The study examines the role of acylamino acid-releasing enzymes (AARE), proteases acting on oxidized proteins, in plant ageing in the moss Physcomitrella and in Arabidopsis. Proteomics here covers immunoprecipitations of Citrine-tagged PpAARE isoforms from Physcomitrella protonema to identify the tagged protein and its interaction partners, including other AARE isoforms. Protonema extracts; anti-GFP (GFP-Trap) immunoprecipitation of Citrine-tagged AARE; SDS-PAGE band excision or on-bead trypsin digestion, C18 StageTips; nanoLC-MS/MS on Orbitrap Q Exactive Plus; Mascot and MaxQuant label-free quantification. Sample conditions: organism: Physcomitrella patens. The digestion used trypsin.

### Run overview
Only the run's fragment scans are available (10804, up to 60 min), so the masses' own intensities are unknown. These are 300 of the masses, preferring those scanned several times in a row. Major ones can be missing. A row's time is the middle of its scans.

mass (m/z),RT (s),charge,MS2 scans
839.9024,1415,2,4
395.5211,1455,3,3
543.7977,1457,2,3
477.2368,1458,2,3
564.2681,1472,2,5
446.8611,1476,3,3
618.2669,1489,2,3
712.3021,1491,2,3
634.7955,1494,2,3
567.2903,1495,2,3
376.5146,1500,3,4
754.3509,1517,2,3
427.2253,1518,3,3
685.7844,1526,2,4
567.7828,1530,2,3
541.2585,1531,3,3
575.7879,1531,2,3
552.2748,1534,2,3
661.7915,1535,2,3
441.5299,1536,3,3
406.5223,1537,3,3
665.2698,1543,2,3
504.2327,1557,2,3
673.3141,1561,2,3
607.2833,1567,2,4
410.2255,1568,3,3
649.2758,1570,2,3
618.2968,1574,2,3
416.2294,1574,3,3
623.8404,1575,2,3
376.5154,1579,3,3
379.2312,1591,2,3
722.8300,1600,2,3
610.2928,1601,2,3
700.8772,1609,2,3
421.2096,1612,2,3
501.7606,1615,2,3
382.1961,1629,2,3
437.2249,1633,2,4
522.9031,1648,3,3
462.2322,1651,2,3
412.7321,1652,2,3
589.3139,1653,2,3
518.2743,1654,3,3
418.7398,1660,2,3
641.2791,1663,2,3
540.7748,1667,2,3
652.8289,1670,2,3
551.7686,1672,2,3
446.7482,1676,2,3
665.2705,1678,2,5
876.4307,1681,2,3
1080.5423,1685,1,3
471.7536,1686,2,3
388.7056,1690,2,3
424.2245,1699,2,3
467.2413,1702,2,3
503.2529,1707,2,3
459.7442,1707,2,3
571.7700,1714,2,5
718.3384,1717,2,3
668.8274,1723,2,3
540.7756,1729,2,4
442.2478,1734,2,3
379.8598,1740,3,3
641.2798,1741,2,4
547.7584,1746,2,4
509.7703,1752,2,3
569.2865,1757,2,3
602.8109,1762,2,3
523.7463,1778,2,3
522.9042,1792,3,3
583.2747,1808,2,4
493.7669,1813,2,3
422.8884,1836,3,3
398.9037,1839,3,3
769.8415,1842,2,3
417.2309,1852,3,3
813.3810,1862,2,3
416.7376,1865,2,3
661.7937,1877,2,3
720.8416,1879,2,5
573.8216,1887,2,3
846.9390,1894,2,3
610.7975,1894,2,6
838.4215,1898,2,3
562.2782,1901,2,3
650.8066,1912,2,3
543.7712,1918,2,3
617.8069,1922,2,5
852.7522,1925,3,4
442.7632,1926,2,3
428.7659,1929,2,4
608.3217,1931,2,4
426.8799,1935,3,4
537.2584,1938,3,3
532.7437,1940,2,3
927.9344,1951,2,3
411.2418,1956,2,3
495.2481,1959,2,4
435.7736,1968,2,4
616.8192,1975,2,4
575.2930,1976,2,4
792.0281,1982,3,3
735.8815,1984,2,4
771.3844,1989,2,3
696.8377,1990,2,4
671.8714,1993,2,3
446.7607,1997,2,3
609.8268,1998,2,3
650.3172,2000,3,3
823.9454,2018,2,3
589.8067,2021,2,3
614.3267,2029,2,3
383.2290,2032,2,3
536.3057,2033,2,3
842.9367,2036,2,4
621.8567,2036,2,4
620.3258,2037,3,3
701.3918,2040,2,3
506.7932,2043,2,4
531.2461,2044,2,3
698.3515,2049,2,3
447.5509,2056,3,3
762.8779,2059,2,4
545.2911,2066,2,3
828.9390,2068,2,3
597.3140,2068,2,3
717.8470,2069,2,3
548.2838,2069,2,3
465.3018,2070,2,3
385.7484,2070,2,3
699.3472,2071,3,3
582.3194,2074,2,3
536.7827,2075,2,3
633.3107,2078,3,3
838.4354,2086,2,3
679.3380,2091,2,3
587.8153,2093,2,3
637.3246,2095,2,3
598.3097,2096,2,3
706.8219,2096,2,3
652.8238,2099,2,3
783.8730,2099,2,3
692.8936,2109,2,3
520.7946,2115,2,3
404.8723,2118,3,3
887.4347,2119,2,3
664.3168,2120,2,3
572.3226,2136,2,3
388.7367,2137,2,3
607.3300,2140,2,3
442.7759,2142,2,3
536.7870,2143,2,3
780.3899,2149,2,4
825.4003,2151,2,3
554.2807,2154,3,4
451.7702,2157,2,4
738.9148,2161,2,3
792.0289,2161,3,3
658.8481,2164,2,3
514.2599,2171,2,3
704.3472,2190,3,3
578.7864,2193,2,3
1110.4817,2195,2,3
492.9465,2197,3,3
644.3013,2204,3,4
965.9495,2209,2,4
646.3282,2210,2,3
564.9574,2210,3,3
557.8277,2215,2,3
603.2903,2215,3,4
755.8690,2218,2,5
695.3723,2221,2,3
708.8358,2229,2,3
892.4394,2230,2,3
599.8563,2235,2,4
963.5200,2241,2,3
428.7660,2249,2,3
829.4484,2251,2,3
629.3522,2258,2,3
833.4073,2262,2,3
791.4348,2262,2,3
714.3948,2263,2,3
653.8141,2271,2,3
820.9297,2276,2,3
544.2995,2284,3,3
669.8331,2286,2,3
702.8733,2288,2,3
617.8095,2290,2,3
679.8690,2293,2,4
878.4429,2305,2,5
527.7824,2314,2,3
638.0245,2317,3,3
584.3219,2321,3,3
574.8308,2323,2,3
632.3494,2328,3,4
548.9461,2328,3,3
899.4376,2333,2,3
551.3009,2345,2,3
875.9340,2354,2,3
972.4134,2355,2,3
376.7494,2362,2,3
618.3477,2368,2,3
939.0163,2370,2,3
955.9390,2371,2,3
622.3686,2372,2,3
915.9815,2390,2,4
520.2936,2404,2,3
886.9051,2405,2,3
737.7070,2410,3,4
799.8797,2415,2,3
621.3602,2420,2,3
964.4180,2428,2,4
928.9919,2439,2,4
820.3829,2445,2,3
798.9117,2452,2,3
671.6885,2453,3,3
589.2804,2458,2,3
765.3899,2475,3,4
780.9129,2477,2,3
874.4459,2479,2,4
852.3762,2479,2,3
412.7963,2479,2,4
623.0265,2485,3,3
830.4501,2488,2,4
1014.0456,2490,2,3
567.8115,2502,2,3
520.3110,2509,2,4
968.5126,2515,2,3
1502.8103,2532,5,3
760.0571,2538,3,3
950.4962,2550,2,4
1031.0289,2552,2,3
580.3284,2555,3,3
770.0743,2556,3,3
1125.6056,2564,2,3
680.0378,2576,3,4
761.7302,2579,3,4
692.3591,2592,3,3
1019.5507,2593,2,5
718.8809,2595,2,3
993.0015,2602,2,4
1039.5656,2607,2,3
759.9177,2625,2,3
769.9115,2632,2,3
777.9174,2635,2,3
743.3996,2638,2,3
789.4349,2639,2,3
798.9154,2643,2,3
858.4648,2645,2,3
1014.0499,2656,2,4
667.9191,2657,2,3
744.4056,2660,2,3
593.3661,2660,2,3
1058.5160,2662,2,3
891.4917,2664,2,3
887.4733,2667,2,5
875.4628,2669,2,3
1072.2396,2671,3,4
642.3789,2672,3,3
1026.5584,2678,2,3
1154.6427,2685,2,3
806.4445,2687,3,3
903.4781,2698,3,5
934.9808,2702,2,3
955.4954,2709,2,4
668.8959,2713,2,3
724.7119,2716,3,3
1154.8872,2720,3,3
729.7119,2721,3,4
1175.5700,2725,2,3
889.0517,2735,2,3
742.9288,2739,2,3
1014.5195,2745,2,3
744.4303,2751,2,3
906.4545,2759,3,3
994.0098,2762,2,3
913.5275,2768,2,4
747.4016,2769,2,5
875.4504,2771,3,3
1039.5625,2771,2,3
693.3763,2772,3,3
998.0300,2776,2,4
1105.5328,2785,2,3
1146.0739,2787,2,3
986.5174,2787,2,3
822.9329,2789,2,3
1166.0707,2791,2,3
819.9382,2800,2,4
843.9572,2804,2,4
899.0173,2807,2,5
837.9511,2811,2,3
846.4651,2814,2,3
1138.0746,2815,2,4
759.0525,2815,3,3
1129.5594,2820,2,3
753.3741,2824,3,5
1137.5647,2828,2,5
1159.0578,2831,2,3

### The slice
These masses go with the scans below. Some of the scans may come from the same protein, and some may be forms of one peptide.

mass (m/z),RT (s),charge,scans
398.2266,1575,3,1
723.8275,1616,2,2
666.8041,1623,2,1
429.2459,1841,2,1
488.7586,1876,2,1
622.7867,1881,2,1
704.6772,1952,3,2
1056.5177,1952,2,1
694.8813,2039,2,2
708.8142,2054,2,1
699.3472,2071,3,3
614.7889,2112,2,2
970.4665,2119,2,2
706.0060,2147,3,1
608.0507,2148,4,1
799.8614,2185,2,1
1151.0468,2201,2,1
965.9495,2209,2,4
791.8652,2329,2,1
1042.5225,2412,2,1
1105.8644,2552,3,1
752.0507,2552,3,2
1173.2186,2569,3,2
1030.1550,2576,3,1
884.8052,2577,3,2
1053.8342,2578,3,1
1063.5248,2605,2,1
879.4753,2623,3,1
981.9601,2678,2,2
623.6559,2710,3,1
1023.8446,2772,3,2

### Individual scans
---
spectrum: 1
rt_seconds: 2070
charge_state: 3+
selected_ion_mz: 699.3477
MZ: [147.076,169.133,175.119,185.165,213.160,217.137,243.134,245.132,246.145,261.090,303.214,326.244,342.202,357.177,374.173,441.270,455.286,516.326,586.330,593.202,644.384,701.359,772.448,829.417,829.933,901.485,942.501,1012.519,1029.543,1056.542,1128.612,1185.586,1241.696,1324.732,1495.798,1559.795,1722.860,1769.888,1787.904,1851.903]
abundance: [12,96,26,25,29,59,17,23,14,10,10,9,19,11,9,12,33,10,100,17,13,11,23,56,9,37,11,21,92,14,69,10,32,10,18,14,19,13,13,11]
Annotation:
175.119 y1 +R
303.214 y2 +K
516.326 y4 +NV
644.384 y5 +Q
772.448 y6 +Q
901.485 y7 +E
1029.543 y8 +Q
1128.612 y9 +V
1241.696 y10 +L
1559.795 y13 +GNM(+15.99)
1722.860 y14 +Y
1851.903 y15 +E
245.132 b2 +LM
374.173 b3 +E
1012.519 y8-NH3
1324.732 y11-CH4SO
1495.798 y13-CH4SO
1787.904 y15-CH4SO
217.137 a2
261.090 internal-ME
357.177 internal-VQE
Assignment: LMEYGNM(+15.99)LVQEQQNVKR - high, 99%
Another precursor seems to contribute: VLENLGADPSNIR/2 at m/z 699.37, with b2 213.160, b3 342.202, y5 586.330, y6 701.359, y8 829.417, y9 942.501, y10 1056.542, y11 1185.586

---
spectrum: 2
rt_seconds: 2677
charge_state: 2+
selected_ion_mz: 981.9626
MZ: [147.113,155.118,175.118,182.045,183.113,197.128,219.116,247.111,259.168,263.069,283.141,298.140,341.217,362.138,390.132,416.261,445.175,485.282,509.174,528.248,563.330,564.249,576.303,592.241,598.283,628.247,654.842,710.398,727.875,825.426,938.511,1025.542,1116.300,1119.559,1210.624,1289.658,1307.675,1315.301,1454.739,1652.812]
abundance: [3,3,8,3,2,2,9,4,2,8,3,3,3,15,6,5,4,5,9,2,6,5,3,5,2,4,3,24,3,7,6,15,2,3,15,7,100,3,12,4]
Annotation:
175.118 y1 +R
416.261 y4 +GAL
563.330 y5 +F
710.398 y6 +F
825.426 y7 +D
938.511 y8 +I
1025.542 y9 +S
1210.624 y11 +GQ
1307.675 y12 +P
1454.739 y13 +F
727.875 y13^2+
247.111 b2 +M(+15.99)V
362.138 b3 +D
509.174 b4 +M(+15.99)
1289.658 y12-H2O
1652.812 y15-CH4SO
183.113 b2-CH4SO
298.140 b3-CH4SO
445.175 b4-CH4SO
592.241 b5-CH4SO
219.116 a2
263.069 internal-DM(+15.99)
283.141 internal-PGQ
598.283 internal-PGQSID
Assignment: M(+15.99)VDM(+15.99)FPGQSIDFFGALR - high, 99%

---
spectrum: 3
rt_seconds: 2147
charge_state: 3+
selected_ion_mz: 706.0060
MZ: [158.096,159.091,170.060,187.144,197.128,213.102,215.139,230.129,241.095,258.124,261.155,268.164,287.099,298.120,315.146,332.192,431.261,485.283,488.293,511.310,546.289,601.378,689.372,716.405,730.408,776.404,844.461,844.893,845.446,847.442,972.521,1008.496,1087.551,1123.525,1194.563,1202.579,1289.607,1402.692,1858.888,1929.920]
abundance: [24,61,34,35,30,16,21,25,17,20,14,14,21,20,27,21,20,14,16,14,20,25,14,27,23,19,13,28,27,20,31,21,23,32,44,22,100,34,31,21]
Annotation:
488.293 y4
601.378 y5 +I
716.405 y6 +D
844.461 y7 +Q
972.521 y8 +Q
1087.551 y9 +D
1202.579 y10 +D
1289.607 y11 +S
1402.692 y12 +I
844.893 y15^2+ +GND
1858.888 y17 +GL
1929.920 y18 +A
258.124 b2 +WA
315.146 b3 +G
230.129 a2
287.099 internal-GND
159.091 W immonium
Assignment: WAGLGNDISDDQQDIQRGK - high, 99%
Another precursor seems to contribute: LTADYDALDVANK/2 at m/z 704.85, with b2 215.139, y2 261.155, y3 332.192, y4 431.261, y5 546.289, y7 730.408, y9 1008.496, y10 1123.525, y11 1194.563

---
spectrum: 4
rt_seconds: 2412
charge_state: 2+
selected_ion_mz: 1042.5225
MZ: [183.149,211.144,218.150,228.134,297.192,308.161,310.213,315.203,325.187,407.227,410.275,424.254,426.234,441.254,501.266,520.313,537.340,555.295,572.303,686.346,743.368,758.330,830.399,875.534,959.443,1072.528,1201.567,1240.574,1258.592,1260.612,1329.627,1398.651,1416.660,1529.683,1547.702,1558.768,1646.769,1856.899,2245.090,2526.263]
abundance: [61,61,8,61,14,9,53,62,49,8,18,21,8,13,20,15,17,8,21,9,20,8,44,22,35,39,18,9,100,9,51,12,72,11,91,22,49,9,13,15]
Annotation:
218.150 y2 +AK
315.203 y3 +P
501.266 y5 +GE
572.303 y6 +A
686.346 y7 +N
743.368 y8 +G
830.399 y9 +S
959.443 y10 +E
1072.528 y11 +L
1201.567 y12 +E
1258.592 y13 +G
1329.627 y14 +A
1416.660 y15 +S
1547.702 y16 +M
1646.769 y17 +V
1856.899 y19 +PI
228.134 b2 +IN
325.187 b3 +P
537.340 b5 +IV
426.234 y4-H2O
1240.574 y13-H2O
1398.651 y15-H2O
1529.683 y16-H2O
308.161 b3-NH3
520.313 b5-NH3
297.192 a3
183.149 internal-PI-CO
211.144 internal-PI
310.213 internal-PIV
424.254 internal-NPIV
441.254 internal-PIVM
Assignment: INPIVMSAGELESGNAGEPAK - high, 99%

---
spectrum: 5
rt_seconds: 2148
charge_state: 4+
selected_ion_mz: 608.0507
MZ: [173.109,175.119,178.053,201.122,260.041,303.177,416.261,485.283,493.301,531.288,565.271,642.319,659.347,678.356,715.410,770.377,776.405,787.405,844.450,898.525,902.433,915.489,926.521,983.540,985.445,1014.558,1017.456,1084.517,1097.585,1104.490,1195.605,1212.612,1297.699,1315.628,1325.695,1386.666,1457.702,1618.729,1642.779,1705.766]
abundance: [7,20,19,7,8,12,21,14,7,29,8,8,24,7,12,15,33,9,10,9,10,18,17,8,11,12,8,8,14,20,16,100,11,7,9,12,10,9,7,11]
Annotation:
175.119 y1 +R
303.177 y2 +Q
416.261 y3 +I
531.288 y4 +D
659.347 y5 +Q
787.405 y6 +Q
902.433 y7 +D
1017.456 y8 +D
1104.490 y9 +S
926.521 b8
983.540 b9 +G
1097.585 b10 +N
1212.612 b11 +D
1325.695 b12 +I
1642.779 b15 +SDD
642.319 y5-NH3
770.377 y6-NH3
898.525 a8
1297.699 a12
201.122 internal-IS
Assignment: KVDRWAGLGNDISDDQQDIQR - high, 99%
Another precursor seems to contribute: QAVAEAVDAAIR/2 at m/z 607.33, with y7 715.410, y8 844.450, y9 915.489, y10 1014.558

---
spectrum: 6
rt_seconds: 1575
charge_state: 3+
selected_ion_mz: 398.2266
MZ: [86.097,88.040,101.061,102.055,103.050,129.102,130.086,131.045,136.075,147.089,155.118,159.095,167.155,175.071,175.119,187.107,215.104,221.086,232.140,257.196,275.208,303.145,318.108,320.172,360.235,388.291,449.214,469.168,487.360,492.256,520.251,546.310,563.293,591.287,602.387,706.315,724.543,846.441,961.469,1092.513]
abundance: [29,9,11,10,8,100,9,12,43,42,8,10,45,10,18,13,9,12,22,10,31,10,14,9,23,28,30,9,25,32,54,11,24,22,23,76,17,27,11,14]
Annotation:
275.208 y2 +KK
388.291 y3 +I
487.360 y4 +V
602.387 y5 +D
320.172 b2 +YR
449.214 b3 +E
520.251 b4 +A
591.287 b5 +A
706.315 b6 +D
129.102 y1-H2O
130.086 y1-NH3
257.196 y2-H2O
303.145 b2-NH3
492.256 a4
563.293 a5
187.107 internal-DV-CO
215.104 internal-DV
86.097 L/I immonium
88.040 D immonium
102.055 E immonium
136.075 Y immonium
Assignment: YREAADVIKK - high, 99%

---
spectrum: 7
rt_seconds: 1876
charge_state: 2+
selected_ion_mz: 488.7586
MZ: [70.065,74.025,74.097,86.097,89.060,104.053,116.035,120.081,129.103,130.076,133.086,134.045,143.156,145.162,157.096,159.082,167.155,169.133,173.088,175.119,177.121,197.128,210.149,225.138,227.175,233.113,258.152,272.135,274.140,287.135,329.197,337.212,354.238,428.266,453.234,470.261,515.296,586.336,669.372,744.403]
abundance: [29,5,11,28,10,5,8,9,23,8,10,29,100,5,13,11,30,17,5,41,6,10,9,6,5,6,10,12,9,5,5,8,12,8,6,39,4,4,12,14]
Annotation:
134.045 y1 +D
233.113 y2 +V
428.266 b3 +KWI
515.296 b4 +S
258.152 b4^2+
586.336 b5 +A
744.403 b7 +TG
116.035 y1-H2O
669.372 b6-H2O
86.097 L/I immonium
Assignment: KWISATGVD - high, 99%

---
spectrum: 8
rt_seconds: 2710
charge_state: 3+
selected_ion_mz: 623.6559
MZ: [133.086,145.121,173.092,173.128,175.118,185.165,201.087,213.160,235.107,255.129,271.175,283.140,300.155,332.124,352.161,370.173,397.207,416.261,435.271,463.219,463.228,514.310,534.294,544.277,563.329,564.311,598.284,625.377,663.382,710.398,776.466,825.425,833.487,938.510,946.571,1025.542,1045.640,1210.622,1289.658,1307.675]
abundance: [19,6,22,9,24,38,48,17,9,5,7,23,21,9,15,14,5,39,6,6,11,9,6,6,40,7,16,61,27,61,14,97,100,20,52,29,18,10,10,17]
Annotation:
175.118 y1 +R
416.261 y4 +GAL
563.329 y5 +F
710.398 y6 +F
825.425 y7 +D
938.510 y8 +I
1025.542 y9 +S
1210.622 y11 +GQ
1307.675 y12 +P
213.160 b2 +LV
271.175 y2-NH3
1289.658 y12-H2O
397.207 b4-H2O
544.277 b5-H2O
185.165 a2
235.107 internal-SF
283.140 internal-PGQ
370.173 internal-PGQS
463.219 internal-SIDF
598.284 internal-PGQSID
Assignment: LVDSFPGQSIDFFGALR - high, 99%

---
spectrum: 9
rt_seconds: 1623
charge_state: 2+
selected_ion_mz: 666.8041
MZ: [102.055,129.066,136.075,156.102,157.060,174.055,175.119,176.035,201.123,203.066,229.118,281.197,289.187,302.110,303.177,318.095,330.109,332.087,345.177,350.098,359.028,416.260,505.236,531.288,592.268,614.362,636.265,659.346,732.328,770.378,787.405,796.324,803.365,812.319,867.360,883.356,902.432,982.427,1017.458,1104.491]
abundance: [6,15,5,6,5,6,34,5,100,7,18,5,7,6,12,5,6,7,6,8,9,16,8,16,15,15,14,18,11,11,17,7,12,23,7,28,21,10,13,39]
Relative to scan 5, this peptide measures about 1096.58 Da lighter. Recurring here: scan 5's y2, y3, y4, y5, y6, y7, y8 and y9. Shifted by that mass: that scan's b12 to 229.118 (b2 here).
Annotation:
175.119 y1 +R
303.177 y2 +Q
416.260 y3 +I
531.288 y4 +D
659.346 y5 +Q
787.405 y6 +Q
902.432 y7 +D
1017.458 y8 +D
1104.491 y9 +S
229.118 b2 +DI
770.378 y6-NH3
201.123 a2
203.066 internal-SD
318.095 internal-SDD
Assignment: DISDDQQDIQR - high, 99%

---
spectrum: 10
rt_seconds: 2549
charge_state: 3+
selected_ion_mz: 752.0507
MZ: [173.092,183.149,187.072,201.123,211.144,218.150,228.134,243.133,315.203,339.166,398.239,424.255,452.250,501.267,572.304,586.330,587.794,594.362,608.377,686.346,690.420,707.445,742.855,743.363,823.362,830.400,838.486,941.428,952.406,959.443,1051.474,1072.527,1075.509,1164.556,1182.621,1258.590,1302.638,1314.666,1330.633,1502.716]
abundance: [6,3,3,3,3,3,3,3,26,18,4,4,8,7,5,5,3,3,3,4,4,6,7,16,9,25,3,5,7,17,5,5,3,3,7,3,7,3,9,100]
Against scan 4, this peptide measures about 170.10 Da heavier. The peaks in common include that scan's y5, y6, y7, y8, y9, y10, y11 and y13. Moved by the same mass: that scan's b2 to 398.239 (b4 here), b5 to 707.445 (b7 here).
Annotation:
218.150 y2 +AK
315.203 y3 +P
501.267 y5 +GE
572.304 y6 +A
686.346 y7 +N
743.363 y8 +G
830.400 y9 +S
959.443 y10 +E
1072.527 y11 +L
1258.590 y13 +GE
398.239 b4
608.377 b6 +PI
707.445 b7 +V
838.486 b8 +M
1182.621 b12
201.123 y2-NH3
941.428 y10-H2O
690.420 b7-NH3
183.149 internal-PI-CO
187.072 internal-GE
211.144 internal-PI
228.134 internal-IN
243.133 internal-EL
424.255 internal-NPIV
Assignment: LGINPIVMSAGELESGNAGEPAK - high, 99%

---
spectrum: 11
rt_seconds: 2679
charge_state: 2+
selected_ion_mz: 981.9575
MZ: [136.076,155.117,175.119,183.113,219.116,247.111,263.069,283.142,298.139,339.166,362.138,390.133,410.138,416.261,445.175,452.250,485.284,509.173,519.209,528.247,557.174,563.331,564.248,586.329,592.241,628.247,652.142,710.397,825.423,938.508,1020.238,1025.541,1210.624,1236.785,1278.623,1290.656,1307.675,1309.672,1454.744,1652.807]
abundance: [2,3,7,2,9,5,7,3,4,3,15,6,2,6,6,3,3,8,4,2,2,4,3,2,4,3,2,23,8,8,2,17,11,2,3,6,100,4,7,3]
The same precursor as scan 2 and at about the same time. Shared peaks include scan 2's y5, y6, y7, y8, y9, y11, y12 and y13.
Annotation:
175.119 y1 +R
416.261 y4 +GAL
563.331 y5 +F
710.397 y6 +F
825.423 y7 +D
938.508 y8 +I
1025.541 y9 +S
1210.624 y11 +GQ
1307.675 y12 +P
1454.744 y13 +F
247.111 b2 +M(+15.99)V
362.138 b3 +D
509.173 b4 +M(+15.99)
1290.656 y12-NH3
1652.807 y15-CH4SO
183.113 b2-CH4SO
298.139 b3-CH4SO
445.175 b4-CH4SO
592.241 b5-CH4SO
219.116 a2
263.069 internal-DM(+15.99)
283.142 internal-PGQ
410.138 internal-DM(+15.99)F
Assignment: M(+15.99)VDM(+15.99)FPGQSIDFFGALR - high, 99%

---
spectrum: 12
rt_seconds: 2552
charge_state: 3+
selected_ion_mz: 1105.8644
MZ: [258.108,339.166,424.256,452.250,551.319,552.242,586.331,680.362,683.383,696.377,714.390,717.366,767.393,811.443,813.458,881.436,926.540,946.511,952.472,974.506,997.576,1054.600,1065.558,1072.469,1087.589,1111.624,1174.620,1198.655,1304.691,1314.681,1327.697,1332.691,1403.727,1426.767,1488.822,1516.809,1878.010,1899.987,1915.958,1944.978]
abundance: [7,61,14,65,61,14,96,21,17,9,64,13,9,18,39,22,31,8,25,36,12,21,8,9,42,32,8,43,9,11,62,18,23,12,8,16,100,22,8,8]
Annotation:
552.242 y6
1072.469 y11
683.383 b6
811.443 b7 +Q
974.506 b8 +Y
1087.589 b9 +L
1174.620 b10 +S
1332.691 b12 +SA
1403.727 b13 +A
1516.809 b14 +L
1944.978 b19
258.108 y3-NH3
1314.681 b12-H2O
946.511 a8
1304.691 a12
1488.822 a14
Assignment: RVQLADQYLSSAALGDANADAISQGTFYGGGQA - fairly high, 90%

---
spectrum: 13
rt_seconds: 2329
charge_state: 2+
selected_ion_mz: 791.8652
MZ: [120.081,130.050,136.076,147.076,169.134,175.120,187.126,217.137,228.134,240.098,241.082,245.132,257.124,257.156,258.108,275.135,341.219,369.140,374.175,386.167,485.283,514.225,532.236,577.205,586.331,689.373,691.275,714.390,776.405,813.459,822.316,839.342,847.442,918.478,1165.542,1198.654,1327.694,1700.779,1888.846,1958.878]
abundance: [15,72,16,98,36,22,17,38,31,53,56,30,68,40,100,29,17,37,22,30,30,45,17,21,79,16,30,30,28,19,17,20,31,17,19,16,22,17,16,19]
Annotation:
147.076 y1 +Q
275.135 y2 +Q
532.236 y4 +QE
245.132 b2 +LM
374.175 b3 +E
839.342 b7
130.050 y1-NH3
257.124 y2-H2O
258.108 y2-NH3
386.167 y3-H2O
514.225 y4-H2O
691.275 b6-NH3
822.316 b7-NH3
217.137 a2
228.134 internal-VQ
341.219 internal-LVQ
136.076 Y immonium
Assignment: LMEYGNMLVQEQQ - high, 99%

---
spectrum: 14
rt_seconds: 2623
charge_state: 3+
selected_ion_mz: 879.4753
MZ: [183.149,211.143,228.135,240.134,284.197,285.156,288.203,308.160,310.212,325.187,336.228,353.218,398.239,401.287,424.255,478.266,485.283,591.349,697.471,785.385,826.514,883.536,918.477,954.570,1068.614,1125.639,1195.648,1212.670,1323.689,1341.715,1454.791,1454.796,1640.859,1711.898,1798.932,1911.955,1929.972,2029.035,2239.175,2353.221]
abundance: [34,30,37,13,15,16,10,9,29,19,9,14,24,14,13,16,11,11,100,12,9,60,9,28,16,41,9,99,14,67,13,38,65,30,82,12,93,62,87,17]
Against scan 10, the neutral mass is about 382.27 Da heavier. Shared peaks include scan 10's b4. Moved by the same mass: scan 10's y3 to 697.471 (y6 here), y5 to 883.536 (y8 here), y6 to 954.570 (y9 here), y7 to 1068.614 (y10 here), y8 to 1125.639 (y11 here).
Annotation:
288.203 y2 +IR
401.287 y3 +L
697.471 y6 +PAK
826.514 y7 +E
883.536 y8 +G
954.570 y9 +A
1068.614 y10 +N
1125.639 y11 +G
1212.670 y12 +S
1341.715 y13 +E
1454.796 y14 +L
1640.859 y16 +GE
1711.898 y17 +A
1798.932 y18 +S
1929.972 y19 +M
2029.035 y20 +V
2239.175 y22 +PI
2353.221 y23 +N
284.197 b3 +LGI
398.239 b4 +N
1195.648 y12-NH3
1323.689 y13-H2O
1911.955 y19-H2O
478.266 b5-NH3
591.349 b6-NH3
183.149 internal-PI-CO
211.143 internal-PI
228.135 internal-IN
285.156 internal-GIN
310.212 internal-PIV
325.187 internal-INP
424.255 internal-NPIV
Assignment: LGINPIVMSAGELESGNAGEPAKLIR - high, 99%

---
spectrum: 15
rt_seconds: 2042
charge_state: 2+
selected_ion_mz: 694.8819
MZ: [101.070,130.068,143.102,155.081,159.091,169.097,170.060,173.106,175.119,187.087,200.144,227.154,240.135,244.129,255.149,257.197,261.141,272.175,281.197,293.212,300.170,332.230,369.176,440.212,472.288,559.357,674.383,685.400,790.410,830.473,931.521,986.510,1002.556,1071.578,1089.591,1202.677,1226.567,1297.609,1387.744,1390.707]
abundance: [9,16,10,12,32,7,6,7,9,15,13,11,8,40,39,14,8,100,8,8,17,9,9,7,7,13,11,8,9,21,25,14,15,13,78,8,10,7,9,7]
Annotation:
332.230 y3 +GKK
559.357 y5 +NI
674.383 y6 +D
830.473 y8 +GV
931.521 y9 +T
1002.556 y10 +A
1089.591 y11 +S
1202.677 y12 +I
300.170 b2 +WI
257.197 y2-H2O
1071.578 y11-H2O
272.175 a2
159.091 W immonium
Assignment: WISATGVDNIGKK - high, 99%

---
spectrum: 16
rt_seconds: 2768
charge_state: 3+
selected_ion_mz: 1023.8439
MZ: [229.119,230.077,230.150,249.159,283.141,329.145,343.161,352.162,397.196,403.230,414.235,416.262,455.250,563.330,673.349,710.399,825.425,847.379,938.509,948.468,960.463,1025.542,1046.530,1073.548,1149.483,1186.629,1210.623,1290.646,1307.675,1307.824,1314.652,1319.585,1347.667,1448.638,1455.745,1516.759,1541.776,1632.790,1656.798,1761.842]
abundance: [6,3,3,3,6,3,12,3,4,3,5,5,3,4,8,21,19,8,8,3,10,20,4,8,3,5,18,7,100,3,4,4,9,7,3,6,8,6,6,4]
Relative to scan 8, this peptide measures about 1200.56 Da heavier. The peaks in common include that scan's y4, y5, y6, y7, y8, y9, y11 and y12.
Annotation:
416.262 y4
563.330 y5 +F
710.399 y6 +F
825.425 y7 +D
938.509 y8 +I
1025.542 y9 +S
1210.623 y11 +GQ
1307.675 y12 +P
1541.776 y14 +SF
1656.798 y15 +D
229.119 b2 +LD
343.161 b3 +N
1314.652 b12
1290.646 y12-NH3
230.077 internal-DN
230.150 internal-TK
283.141 internal-PGQ
329.145 internal-DNV
Assignment: LDNVSDDNVTKLVDSFPGQSIDFFGALR - fairly high, 90%
Another precursor seems to contribute: LGDSLIEAVEEATGMSGPDR/2 at m/z 1023.99, with y11 1149.483, y13 1319.585, y14 1448.638, y17 1761.842

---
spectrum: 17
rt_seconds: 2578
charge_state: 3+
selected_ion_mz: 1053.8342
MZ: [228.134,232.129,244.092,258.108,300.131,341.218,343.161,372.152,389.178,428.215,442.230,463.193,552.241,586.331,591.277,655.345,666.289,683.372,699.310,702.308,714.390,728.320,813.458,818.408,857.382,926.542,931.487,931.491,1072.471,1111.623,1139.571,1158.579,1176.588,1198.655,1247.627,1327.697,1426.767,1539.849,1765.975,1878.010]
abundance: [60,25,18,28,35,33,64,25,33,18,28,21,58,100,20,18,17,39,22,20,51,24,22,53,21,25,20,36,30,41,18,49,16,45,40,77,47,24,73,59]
Compared with scan 12, this peptide measures about 156.09 Da lighter. Recurring here: scan 12's y6 and y11. Shifted by that mass: scan 12's b7 to 655.345 (b6 here), b8 to 818.408 (b7 here), b9 to 931.487 (b8 here), b12 to 1176.588 (b11 here), b13 to 1247.627 (b12 here).
Annotation:
389.178 y5
552.241 y6 +Y
699.310 y7 +F
857.382 y9 +GT
1072.471 y11 +SQ
228.134 b2 +VQ
341.218 b3 +L
655.345 b6 +ADQ
818.408 b7 +Y
931.487 b8 +L
1176.588 b11 +SSA
1247.627 b12 +A
258.108 y3-NH3
372.152 y5-NH3
1158.579 b11-H2O
244.092 internal-GDA
300.131 internal-GGGQ
428.215 internal-QLAD
Assignment: VQLADQYLSSAALGDANADAISQGTFYGGGQA - fairly high, 90%

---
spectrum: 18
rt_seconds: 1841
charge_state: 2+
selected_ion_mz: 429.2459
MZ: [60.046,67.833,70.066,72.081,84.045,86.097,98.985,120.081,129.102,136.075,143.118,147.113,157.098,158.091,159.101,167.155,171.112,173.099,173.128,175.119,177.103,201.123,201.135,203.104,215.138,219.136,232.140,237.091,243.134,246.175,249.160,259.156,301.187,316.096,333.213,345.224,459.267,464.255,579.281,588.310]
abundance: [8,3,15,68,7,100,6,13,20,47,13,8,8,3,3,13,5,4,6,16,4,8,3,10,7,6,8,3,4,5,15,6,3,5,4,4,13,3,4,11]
Annotation:
175.119 y1 +R
232.140 y2 +G
345.224 y3 +I
459.267 y4 +N
588.310 y5 +E
157.098 b2 +VG
158.091 y1-NH3
129.102 a2
143.118 internal-GI-CO
171.112 internal-GI
215.138 internal-IE-CO
243.134 internal-IE
72.081 V immonium
84.045 E-H2O immonium
86.097 L/I immonium
Assignment: VGIENIGR - high, 99%

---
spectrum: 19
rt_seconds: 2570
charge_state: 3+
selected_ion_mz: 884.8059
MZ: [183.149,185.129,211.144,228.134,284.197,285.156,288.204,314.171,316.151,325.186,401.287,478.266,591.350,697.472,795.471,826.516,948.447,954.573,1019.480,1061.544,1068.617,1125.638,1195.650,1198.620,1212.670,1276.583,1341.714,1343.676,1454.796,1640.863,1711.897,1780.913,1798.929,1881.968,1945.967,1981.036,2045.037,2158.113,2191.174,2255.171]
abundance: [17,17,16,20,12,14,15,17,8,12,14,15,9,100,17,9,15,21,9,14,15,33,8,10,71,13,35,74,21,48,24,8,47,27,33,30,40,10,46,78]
Compared with scan 14, this peptide measures about 15.99 Da heavier. The peaks in common include scan 14's y10, y11, y12, y13, y14, y16, y17 and y18. Moved by the same mass: scan 14's y19 to 1945.967, y20 to 2045.037, y22 to 2255.171.
Annotation:
288.204 y2 +IR
401.287 y3 +L
697.472 y6 +PAK
826.516 y7 +E
954.573 y9 +AG
1068.617 y10 +N
1125.638 y11 +G
1212.670 y12 +S
1341.714 y13 +E
1454.796 y14 +L
1640.863 y16 +GE
1711.897 y17 +A
1798.929 y18 +S
1945.967 y19 +M(+15.99)
2045.037 y20 +V
2158.113 y21 +I
2255.171 y22 +P
284.197 b3 +LGI
1198.620 b12
1195.650 y12-NH3
1780.913 y18-H2O
1881.968 y19-CH4SO
1981.036 y20-CH4SO
2191.174 y22-CH4SO
478.266 b5-NH3
591.350 b6-NH3
183.149 internal-PI-CO
211.144 internal-PI
228.134 internal-IN
285.156 internal-GIN
325.186 internal-INP
Assignment: LGINPIVM(+15.99)SAGELESGNAGEPAKLIR - high, 99%

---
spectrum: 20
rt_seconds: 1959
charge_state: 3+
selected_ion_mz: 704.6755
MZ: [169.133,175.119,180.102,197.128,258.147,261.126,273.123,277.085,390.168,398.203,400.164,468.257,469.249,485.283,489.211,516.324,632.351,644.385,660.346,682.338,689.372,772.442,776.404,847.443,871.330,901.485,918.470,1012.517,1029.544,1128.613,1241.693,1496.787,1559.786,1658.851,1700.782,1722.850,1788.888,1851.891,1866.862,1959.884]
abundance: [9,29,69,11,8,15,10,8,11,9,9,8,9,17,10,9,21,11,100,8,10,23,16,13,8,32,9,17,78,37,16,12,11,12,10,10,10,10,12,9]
Compared with scan 1, the neutral mass is about 15.98 Da heavier. The peaks in common include that scan's y6, y7, y8, y9, y10, y13, y14 and y15. Moved by the same mass: that scan's b3 to 390.168.
Annotation:
175.119 y1 +R
516.324 y4 +NVK
644.385 y5 +Q
772.442 y6 +Q
901.485 y7 +E
1029.544 y8 +Q
1128.613 y9 +V
1241.693 y10 +L
1559.786 y13 +GNM(+15.99)
1722.850 y14 +Y
1851.891 y15 +E
261.126 b2 +LM(+15.99)
390.168 b3 +E
871.330 b7
1012.517 y8-NH3
1658.851 y14-CH4SO
197.128 b2-CH4SO
277.085 internal-M(+15.99)E
Assignment: LM(+15.99)EYGNM(+15.99)LVQEQQNVKR - high, 99%

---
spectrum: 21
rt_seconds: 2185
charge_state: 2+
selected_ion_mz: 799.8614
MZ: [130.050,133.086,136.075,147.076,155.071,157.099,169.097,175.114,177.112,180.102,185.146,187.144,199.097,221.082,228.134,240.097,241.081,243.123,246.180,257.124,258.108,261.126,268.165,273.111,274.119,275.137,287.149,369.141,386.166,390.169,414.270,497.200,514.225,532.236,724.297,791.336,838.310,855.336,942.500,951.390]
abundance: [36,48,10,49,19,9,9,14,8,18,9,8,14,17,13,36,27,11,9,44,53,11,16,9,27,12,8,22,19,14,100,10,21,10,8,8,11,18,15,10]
Against scan 13, the neutral mass is about 15.99 Da heavier. Shared peaks include scan 13's y1, y2 and y4. Moved by the same mass: that scan's b2 to 261.126, b3 to 390.169, b7 to 855.336.
Annotation:
147.076 y1 +Q
275.137 y2 +Q
532.236 y4 +QE
261.126 b2 +LM(+15.99)
390.169 b3 +E
724.297 b6 +YGN
855.336 b7 +M
130.050 y1-NH3
257.124 y2-H2O
258.108 y2-NH3
386.166 y3-H2O
514.225 y4-H2O
791.336 b7-CH4SO
838.310 b7-NH3
951.390 b8-NH3
136.075 Y immonium
Assignment: LM(+15.99)EYGNMLVQEQQ - high, 99%

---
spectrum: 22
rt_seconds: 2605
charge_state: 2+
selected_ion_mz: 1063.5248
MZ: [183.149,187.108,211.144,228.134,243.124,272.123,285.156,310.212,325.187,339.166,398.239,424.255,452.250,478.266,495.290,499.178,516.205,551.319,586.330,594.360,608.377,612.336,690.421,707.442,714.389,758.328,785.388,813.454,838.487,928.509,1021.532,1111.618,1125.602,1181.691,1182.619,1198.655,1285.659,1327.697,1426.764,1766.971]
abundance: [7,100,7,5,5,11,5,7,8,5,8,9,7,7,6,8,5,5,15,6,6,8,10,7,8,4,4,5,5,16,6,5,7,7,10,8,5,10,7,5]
Compared with scan 10, this peptide measures about 128.10 Da lighter. The peaks in common include scan 10's b4, b6, b7, b8 and b12. Moved by the same mass: scan 10's y3 to 187.108 (y2 here).
Annotation:
187.108 y2 +PA
398.239 b4
495.290 b5 +P
608.377 b6 +I
707.442 b7 +V
838.487 b8 +M
1182.619 b12
478.266 b5-NH3
690.421 b7-NH3
183.149 internal-PI-CO
211.144 internal-PI
228.134 internal-IN
285.156 internal-GIN
310.212 internal-PIV
325.187 internal-INP
424.255 internal-NPIV
Assignment: LGINPIVMSAGELESGNAGEPA - fairly high, 90%

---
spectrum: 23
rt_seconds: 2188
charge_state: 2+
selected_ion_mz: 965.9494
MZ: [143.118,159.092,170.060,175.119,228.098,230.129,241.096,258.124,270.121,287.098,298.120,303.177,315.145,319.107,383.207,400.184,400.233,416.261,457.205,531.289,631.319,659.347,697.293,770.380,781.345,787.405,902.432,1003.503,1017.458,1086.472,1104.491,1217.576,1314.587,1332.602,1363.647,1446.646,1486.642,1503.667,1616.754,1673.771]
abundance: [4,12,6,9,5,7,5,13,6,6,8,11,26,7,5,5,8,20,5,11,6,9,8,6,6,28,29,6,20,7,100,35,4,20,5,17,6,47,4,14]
Compared with scan 3, the neutral mass is about 185.11 Da lighter. Shared peaks include scan 3's b2 and b3. Moved by the same mass: that scan's y4 to 303.177 (y2 here), y5 to 416.261 (y3 here), y6 to 531.289 (y4 here), y7 to 659.347 (y5 here), y8 to 787.405 (y6 here).
Annotation:
175.119 y1 +R
303.177 y2 +Q
416.261 y3 +I
531.289 y4 +D
659.347 y5 +Q
787.405 y6 +Q
902.432 y7 +D
1017.458 y8 +D
1104.491 y9 +S
1217.576 y10 +I
1332.602 y11 +D
1446.646 y12 +N
1503.667 y13 +G
1616.754 y14 +L
1673.771 y15 +G
258.124 b2 +WA
315.145 b3 +G
770.380 y6-NH3
1086.472 y9-H2O
1314.587 y11-H2O
1486.642 y13-NH3
697.293 b7-NH3
230.129 a2
287.098 internal-GND
400.184 internal-LGND
159.092 W immonium
Assignment: WAGLGNDISDDQQDIQR - high, 99%

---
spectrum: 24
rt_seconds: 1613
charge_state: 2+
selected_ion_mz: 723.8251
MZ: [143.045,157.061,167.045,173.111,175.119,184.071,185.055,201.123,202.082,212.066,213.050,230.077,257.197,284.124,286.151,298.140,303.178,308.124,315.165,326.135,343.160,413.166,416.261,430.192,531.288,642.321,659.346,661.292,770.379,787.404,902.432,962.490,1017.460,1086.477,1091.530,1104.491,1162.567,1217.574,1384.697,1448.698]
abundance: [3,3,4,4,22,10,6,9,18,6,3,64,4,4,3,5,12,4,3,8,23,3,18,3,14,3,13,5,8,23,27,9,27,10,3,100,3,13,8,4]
Against scan 9, the neutral mass is about 114.04 Da heavier. Shared peaks include scan 9's y2, y3, y4, y5, y6, y7, y8 and y9. Shifted by that mass: that scan's b2 to 343.160 (b3 here).
Annotation:
175.119 y1 +R
303.178 y2 +Q
416.261 y3 +I
531.288 y4 +D
659.346 y5 +Q
787.404 y6 +Q
902.432 y7 +D
1017.460 y8 +D
1104.491 y9 +S
1217.574 y10 +I
230.077 b2 +ND
343.160 b3 +I
430.192 b4 +S
286.151 y2-NH3
642.321 y5-NH3
770.379 y6-NH3
1086.477 y9-H2O
212.066 b2-H2O
213.050 b2-NH3
326.135 b3-NH3
413.166 b4-NH3
202.082 a2
315.165 a3
201.123 internal-IS
Assignment: NDISDDQQDIQR - high, 99%

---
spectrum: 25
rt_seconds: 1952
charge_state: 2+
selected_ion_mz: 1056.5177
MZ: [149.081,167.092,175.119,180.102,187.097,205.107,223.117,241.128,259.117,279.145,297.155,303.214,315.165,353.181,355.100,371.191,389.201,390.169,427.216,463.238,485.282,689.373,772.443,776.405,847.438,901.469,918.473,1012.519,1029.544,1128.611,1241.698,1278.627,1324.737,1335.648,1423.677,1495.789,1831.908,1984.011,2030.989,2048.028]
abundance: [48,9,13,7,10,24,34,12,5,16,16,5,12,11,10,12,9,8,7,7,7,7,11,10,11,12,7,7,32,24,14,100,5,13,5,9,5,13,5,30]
The same neutral mass as scan 20, in a different charge state and at about the same time. Shared peaks include that scan's b3, y1, y6, y8, y9 and y10.
Annotation:
175.119 y1 +R
303.214 y2 +K
772.443 y6
1029.544 y8 +QE
1128.611 y9 +V
1241.698 y10 +L
390.169 b3 +LM(+15.99)E
1012.519 y8-NH3
1324.737 y11-CH4SO
1495.789 y13-CH4SO
Assignment: LM(+15.99)EYGNM(+15.99)LVQEQQNVKR - medium, 80%; LM(+15.99)EYGEMLVQEQQNVKR via the M+1 peak - very low, 15%

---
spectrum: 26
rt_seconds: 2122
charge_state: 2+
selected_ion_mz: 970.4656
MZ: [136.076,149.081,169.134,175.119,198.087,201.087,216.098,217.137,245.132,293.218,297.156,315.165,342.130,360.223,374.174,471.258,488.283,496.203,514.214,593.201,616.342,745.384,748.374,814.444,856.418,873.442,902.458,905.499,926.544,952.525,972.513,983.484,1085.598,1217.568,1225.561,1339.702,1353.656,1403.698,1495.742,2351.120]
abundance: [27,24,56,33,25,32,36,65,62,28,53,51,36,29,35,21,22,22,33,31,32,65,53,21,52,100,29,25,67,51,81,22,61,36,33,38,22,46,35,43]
Against scan 1, this peptide measures about 156.10 Da lighter. The peaks in common include scan 1's b2 and b3. Shifted by that mass: that scan's y4 to 360.223 (y3 here), y5 to 488.283 (y4 here), y6 to 616.342 (y5 here), y7 to 745.384 (y6 here), y8 to 873.442 (y7 here).
Annotation:
360.223 y3 +NVK
488.283 y4 +Q
616.342 y5 +Q
745.384 y6 +E
873.442 y7 +Q
972.513 y8 +V
1085.598 y9 +L
1403.698 y12 +GNM(+15.99)
245.132 b2 +LM
374.174 b3 +E
471.258 y4-NH3
856.418 y7-NH3
1339.702 y12-CH4SO
217.137 a2
136.076 Y immonium
Assignment: LMEYGNM(+15.99)LVQEQQNVK - high, 99%

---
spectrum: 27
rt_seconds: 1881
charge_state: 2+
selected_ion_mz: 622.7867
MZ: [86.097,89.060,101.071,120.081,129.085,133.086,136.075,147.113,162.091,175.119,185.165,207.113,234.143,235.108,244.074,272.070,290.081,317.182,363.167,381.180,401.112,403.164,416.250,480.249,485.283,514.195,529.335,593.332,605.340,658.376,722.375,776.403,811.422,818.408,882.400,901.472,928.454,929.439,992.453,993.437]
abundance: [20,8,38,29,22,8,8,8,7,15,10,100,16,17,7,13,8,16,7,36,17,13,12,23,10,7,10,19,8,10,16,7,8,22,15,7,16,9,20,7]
Annotation:
147.113 y1 +K
234.143 y2 +S
381.180 y3 +M(+15.99)
480.249 y4 +V
593.332 y5 +L
722.375 y6 +E
882.400 y7 +C(+57.02)
235.108 b2 +SF
363.167 b3 +Q
317.182 y3-CH4SO
416.250 y4-CH4SO
529.335 y5-CH4SO
658.376 y6-CH4SO
818.408 y7-CH4SO
992.453 y8-H2O
993.437 y8-NH3
207.113 a2
272.070 internal-C(+57.02)E-H2O
290.081 internal-C(+57.02)E
403.164 internal-C(+57.02)EL
86.097 L/I immonium
101.071 Q immonium
120.081 F immonium
Assignment: SFQC(+57.02)ELVM(+15.99)SK - high, 99%

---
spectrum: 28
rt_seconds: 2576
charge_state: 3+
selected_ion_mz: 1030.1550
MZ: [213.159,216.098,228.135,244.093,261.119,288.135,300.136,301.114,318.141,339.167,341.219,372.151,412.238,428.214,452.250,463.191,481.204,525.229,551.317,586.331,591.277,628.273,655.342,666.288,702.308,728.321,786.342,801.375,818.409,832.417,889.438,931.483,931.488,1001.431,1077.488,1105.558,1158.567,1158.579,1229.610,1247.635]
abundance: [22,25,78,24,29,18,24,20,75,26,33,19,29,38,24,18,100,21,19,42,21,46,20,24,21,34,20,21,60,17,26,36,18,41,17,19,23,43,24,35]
Relative to scan 17, this peptide measures about 71.04 Da lighter. Shared peaks include that scan's b2, b3, b6, b7, b8 and b12. Moved by the same mass: scan 17's b11 to 1105.558 (b10 here), y5 to 318.141 (y4 here), y6 to 481.204 (y5 here), y7 to 628.273 (y6 here), y9 to 786.342 (y8 here).
Annotation:
261.119 y3 +GGQ
318.141 y4 +G
481.204 y5 +Y
628.273 y6 +F
786.342 y8 +GT
1001.431 y10 +SQ
228.135 b2 +VQ
341.219 b3 +L
655.342 b6 +ADQ
818.409 b7 +Y
931.488 b8 +L
1105.558 b10 +SS
1247.635 b12 +AA
244.093 y3-NH3
301.114 y4-NH3
801.375 b7-NH3
1158.579 b11-H2O
1229.610 b12-H2O
216.098 internal-SQ
372.151 internal-DANA
428.214 internal-QLAD
Assignment: VQLADQYLSSAALGDANADAISQGTFYGGGQ - fairly high, 90%

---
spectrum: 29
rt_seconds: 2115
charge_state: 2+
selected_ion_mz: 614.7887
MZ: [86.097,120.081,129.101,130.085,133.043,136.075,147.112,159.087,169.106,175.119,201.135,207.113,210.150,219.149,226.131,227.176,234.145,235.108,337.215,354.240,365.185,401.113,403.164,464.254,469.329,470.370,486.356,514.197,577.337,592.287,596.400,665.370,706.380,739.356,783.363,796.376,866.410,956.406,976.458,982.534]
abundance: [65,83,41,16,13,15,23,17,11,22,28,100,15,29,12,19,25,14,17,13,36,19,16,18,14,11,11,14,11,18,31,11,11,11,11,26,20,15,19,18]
Against scan 27, the neutral mass is about 16.00 Da lighter. Recurring here: that scan's b2, y1 and y2. Shifted by that mass: scan 27's y3 to 365.185, y4 to 464.254, y5 to 577.337, y6 to 706.380, y7 to 866.410.
Annotation:
147.112 y1 +K
234.145 y2 +S
365.185 y3 +M
464.254 y4 +V
577.337 y5 +L
706.380 y6 +E
866.410 y7 +C(+57.02)
235.108 b2 +SF
129.101 y1-H2O
130.085 y1-NH3
976.458 y8-H2O
207.113 a2
403.164 internal-C(+57.02)EL
86.097 L/I immonium
120.081 F immonium
133.043 C(cam) immonium
Assignment: SFQC(+57.02)ELVMSK - high, 98%

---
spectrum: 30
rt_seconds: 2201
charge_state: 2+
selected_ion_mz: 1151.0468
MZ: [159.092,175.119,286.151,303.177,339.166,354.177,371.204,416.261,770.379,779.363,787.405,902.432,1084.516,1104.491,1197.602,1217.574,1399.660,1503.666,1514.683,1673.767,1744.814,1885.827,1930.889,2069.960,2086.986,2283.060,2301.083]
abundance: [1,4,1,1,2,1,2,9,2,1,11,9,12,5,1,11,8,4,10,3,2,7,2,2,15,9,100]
Against scan 5, this peptide measures about 128.09 Da lighter. Shared peaks include that scan's y1, y2, y3, y6, y7 and y9. Shifted by that mass: scan 5's b11 to 1084.516 (b10 here), b12 to 1197.602 (b11 here), b15 to 1514.683 (b14 here).
Annotation:
175.119 y1 +R
303.177 y2 +Q
416.261 y3 +I
787.405 y6 +QQD
902.432 y7 +D
1104.491 y9 +SD
1217.574 y10 +I
1503.666 y13 +GND
1673.767 y15 +GL
1744.814 y16 +A
1930.889 y17 +W
2086.986 y18 +R
371.204 b3 +VDR
1084.516 b10
1197.602 b11 +I
1399.660 b13 +SD
1514.683 b14 +D
1885.827 b17 +QQD
286.151 y2-NH3
770.379 y6-NH3
2069.960 y18-NH3
354.177 b3-NH3
2301.083 precursor
159.092 W immonium
Assignment: VDRWAGLGNDISDDQQDIQR - high, 99%

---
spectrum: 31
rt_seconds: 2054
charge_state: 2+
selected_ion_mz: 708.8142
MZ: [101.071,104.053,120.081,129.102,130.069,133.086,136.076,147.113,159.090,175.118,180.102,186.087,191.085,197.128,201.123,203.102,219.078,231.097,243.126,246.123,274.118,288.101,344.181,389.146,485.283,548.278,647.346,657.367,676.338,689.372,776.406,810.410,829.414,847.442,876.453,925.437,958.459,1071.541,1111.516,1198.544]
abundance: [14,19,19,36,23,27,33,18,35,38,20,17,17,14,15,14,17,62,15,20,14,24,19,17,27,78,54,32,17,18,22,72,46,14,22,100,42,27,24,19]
Annotation:
175.118 y1 +R
548.278 y5
647.346 y6 +V
810.410 y7 +Y
925.437 y8 +D
1111.516 y9 +W
1198.544 y10 +S
219.078 b2 +MS
288.101 b3-H2O
191.085 a2
186.087 internal-GQ
246.123 internal-SW-CO
274.118 internal-SW
389.146 internal-SWD
101.071 Q immonium
104.053 M immonium
136.076 Y immonium
159.090 W immonium
Assignment: MSSWDYVSTGQR - high, 99%

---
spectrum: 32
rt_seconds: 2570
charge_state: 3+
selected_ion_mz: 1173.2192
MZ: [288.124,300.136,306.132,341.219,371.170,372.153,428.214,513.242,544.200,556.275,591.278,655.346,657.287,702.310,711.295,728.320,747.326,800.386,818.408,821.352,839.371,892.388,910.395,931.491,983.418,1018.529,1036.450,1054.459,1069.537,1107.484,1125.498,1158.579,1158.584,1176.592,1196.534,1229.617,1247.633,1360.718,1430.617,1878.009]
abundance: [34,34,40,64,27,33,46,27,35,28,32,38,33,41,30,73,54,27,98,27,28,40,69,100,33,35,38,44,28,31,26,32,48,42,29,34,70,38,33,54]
Relative to scan 17, this peptide measures about 358.15 Da heavier. Recurring here: scan 17's b3, b6, b7, b8, b11 and b12. Shifted by that mass: that scan's y5 to 747.326 (y9 here), y6 to 910.395 (y10 here), y11 to 1430.617 (y15 here).
Annotation:
306.132 y3 +ASE
747.326 y9
910.395 y10 +Y
1430.617 y15
341.219 b3 +VQL
655.346 b6 +ADQ
818.408 b7 +Y
931.491 b8 +L
1018.529 b9 +S
1176.592 b11 +SA
1247.633 b12 +A
1360.718 b13 +L
288.124 y3-H2O
892.388 y10-H2O
800.386 b7-H2O
1158.579 b11-H2O
1229.617 b12-H2O
372.153 internal-DANA
428.214 internal-QLAD
Assignment: VQLADQYLSSAALGDANADAISQGTFYGGGQAAASE - fairly high, 90%

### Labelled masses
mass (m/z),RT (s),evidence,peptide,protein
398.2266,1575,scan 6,YREAADVIKK,"Ribulose bisphosphate carboxylase/oxygenase activase, chloroplastic (A9TBP0)"
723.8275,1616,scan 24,NDISDDQQDIQR,"Ribulose bisphosphate carboxylase/oxygenase activase, chloroplastic (A9TBP0)"
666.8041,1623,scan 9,DISDDQQDIQR,"Ribulose bisphosphate carboxylase/oxygenase activase, chloroplastic (A9TBP0)"
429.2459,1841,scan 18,VGIENIGR,"a variant or close relative of Ribulose bisphosphate carboxylase/oxygenase activase, chloroplastic (A9TBP0)"
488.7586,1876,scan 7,KWISATGVD,"a variant or close relative of Ribulose bisphosphate carboxylase/oxygenase activase, chloroplastic (A9TBP0)"
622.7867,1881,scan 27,SFQC(+57.02)ELVM(+15.99)SK,"a variant or close relative of Ribulose bisphosphate carboxylase/oxygenase activase, chloroplastic (A9TBP0)"
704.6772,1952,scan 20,LM(+15.99)EYGNM(+15.99)LVQEQQNVKR,"a variant or close relative of Ribulose bisphosphate carboxylase/oxygenase activase, chloroplastic (A9TBP0)"
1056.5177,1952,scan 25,LM(+15.99)EYGNM(+15.99)LVQEQQNVKR (uncertain),"a variant or close relative of Ribulose bisphosphate carboxylase/oxygenase activase, chloroplastic (A9TBP0), if the peptide is right"
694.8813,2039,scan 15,WISATGVDNIGKK,"a variant or close relative of Ribulose bisphosphate carboxylase/oxygenase activase, chloroplastic (A9TBP0)"
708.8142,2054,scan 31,MSSWDYVSTGQR,"Ribulose bisphosphate carboxylase/oxygenase activase, chloroplastic (A9TBP0)"
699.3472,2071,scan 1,LMEYGNM(+15.99)LVQEQQNVKR,"a variant or close relative of Ribulose bisphosphate carboxylase/oxygenase activase, chloroplastic (A9TBP0)"
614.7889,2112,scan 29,SFQC(+57.02)ELVMSK,"a variant or close relative of Ribulose bisphosphate carboxylase/oxygenase activase, chloroplastic (A9TBP0)"
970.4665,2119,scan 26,LMEYGNM(+15.99)LVQEQQNVK,"a variant or close relative of Ribulose bisphosphate carboxylase/oxygenase activase, chloroplastic (A9TBP0)"
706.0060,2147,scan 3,WAGLGNDISDDQQDIQRGK,"Ribulose bisphosphate carboxylase/oxygenase activase, chloroplastic (A9TBP0)"
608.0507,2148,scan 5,KVDRWAGLGNDISDDQQDIQR,"Ribulose bisphosphate carboxylase/oxygenase activase, chloroplastic (A9TBP0)"
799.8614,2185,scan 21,LM(+15.99)EYGNMLVQEQQ,"a variant or close relative of Ribulose bisphosphate carboxylase/oxygenase activase, chloroplastic (A9TBP0)"
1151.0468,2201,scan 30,VDRWAGLGNDISDDQQDIQR,"Ribulose bisphosphate carboxylase/oxygenase activase, chloroplastic (A9TBP0)"
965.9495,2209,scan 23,WAGLGNDISDDQQDIQR,"Ribulose bisphosphate carboxylase/oxygenase activase, chloroplastic (A9TBP0)"
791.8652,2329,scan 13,LMEYGNMLVQEQQ,"a variant or close relative of Ribulose bisphosphate carboxylase/oxygenase activase, chloroplastic (A9TBP0)"
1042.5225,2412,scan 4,INPIVMSAGELESGNAGEPAK,"Ribulose bisphosphate carboxylase/oxygenase activase, chloroplastic (A9TBP0)"
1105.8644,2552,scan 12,RVQLADQYLSSAALGDANADAISQGTFYGGGQA,"a variant or close relative of Ribulose bisphosphate carboxylase/oxygenase activase, chloroplastic (A9TBP0)"
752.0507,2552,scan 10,LGINPIVMSAGELESGNAGEPAK,"Ribulose bisphosphate carboxylase/oxygenase activase, chloroplastic (A9TBP0)"
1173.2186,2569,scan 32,VQLADQYLSSAALGDANADAISQGTFYGGGQAAASE,"a variant or close relative of Ribulose bisphosphate carboxylase/oxygenase activase, chloroplastic (A9TBP0)"
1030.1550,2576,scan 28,VQLADQYLSSAALGDANADAISQGTFYGGGQ,"a variant or close relative of Ribulose bisphosphate carboxylase/oxygenase activase, chloroplastic (A9TBP0)"
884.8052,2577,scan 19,LGINPIVM(+15.99)SAGELESGNAGEPAKLIR,"Ribulose bisphosphate carboxylase/oxygenase activase, chloroplastic (A9TBP0)"
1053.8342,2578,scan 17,VQLADQYLSSAALGDANADAISQGTFYGGGQA,"a variant or close relative of Ribulose bisphosphate carboxylase/oxygenase activase, chloroplastic (A9TBP0)"
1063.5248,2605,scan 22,LGINPIVMSAGELESGNAGEPA,"Ribulose bisphosphate carboxylase/oxygenase activase, chloroplastic (A9TBP0)"
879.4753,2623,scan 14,LGINPIVMSAGELESGNAGEPAKLIR,"Ribulose bisphosphate carboxylase/oxygenase activase, chloroplastic (A9TBP0)"
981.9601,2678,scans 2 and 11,M(+15.99)VDM(+15.99)FPGQSIDFFGALR,"a variant or close relative of Ribulose bisphosphate carboxylase/oxygenase activase, chloroplastic (A9TBP0)"
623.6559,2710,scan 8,LVDSFPGQSIDFFGALR,"a variant or close relative of Ribulose bisphosphate carboxylase/oxygenase activase, chloroplastic (A9TBP0)"
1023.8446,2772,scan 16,LDNVSDDNVTKLVDSFPGQSIDFFGALR,"a variant or close relative of Ribulose bisphosphate carboxylase/oxygenase activase, chloroplastic (A9TBP0)"

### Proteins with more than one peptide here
- Scans 1, 2, 3, 4, 5, 6, 7, 8, 9, 10, 11, 12, 13, 14, 15, 16, 17, 18, 19, 20, 21, 22, 23, 24, 26, 27, 28, 29, 30, 31 and 32: 26 peptides of Ribulose bisphosphate carboxylase/oxygenase activase, chloroplastic (LOC112286590, A9TBP0, Physcomitrium patens) or of its close relatives. Scan 25 may belong here too.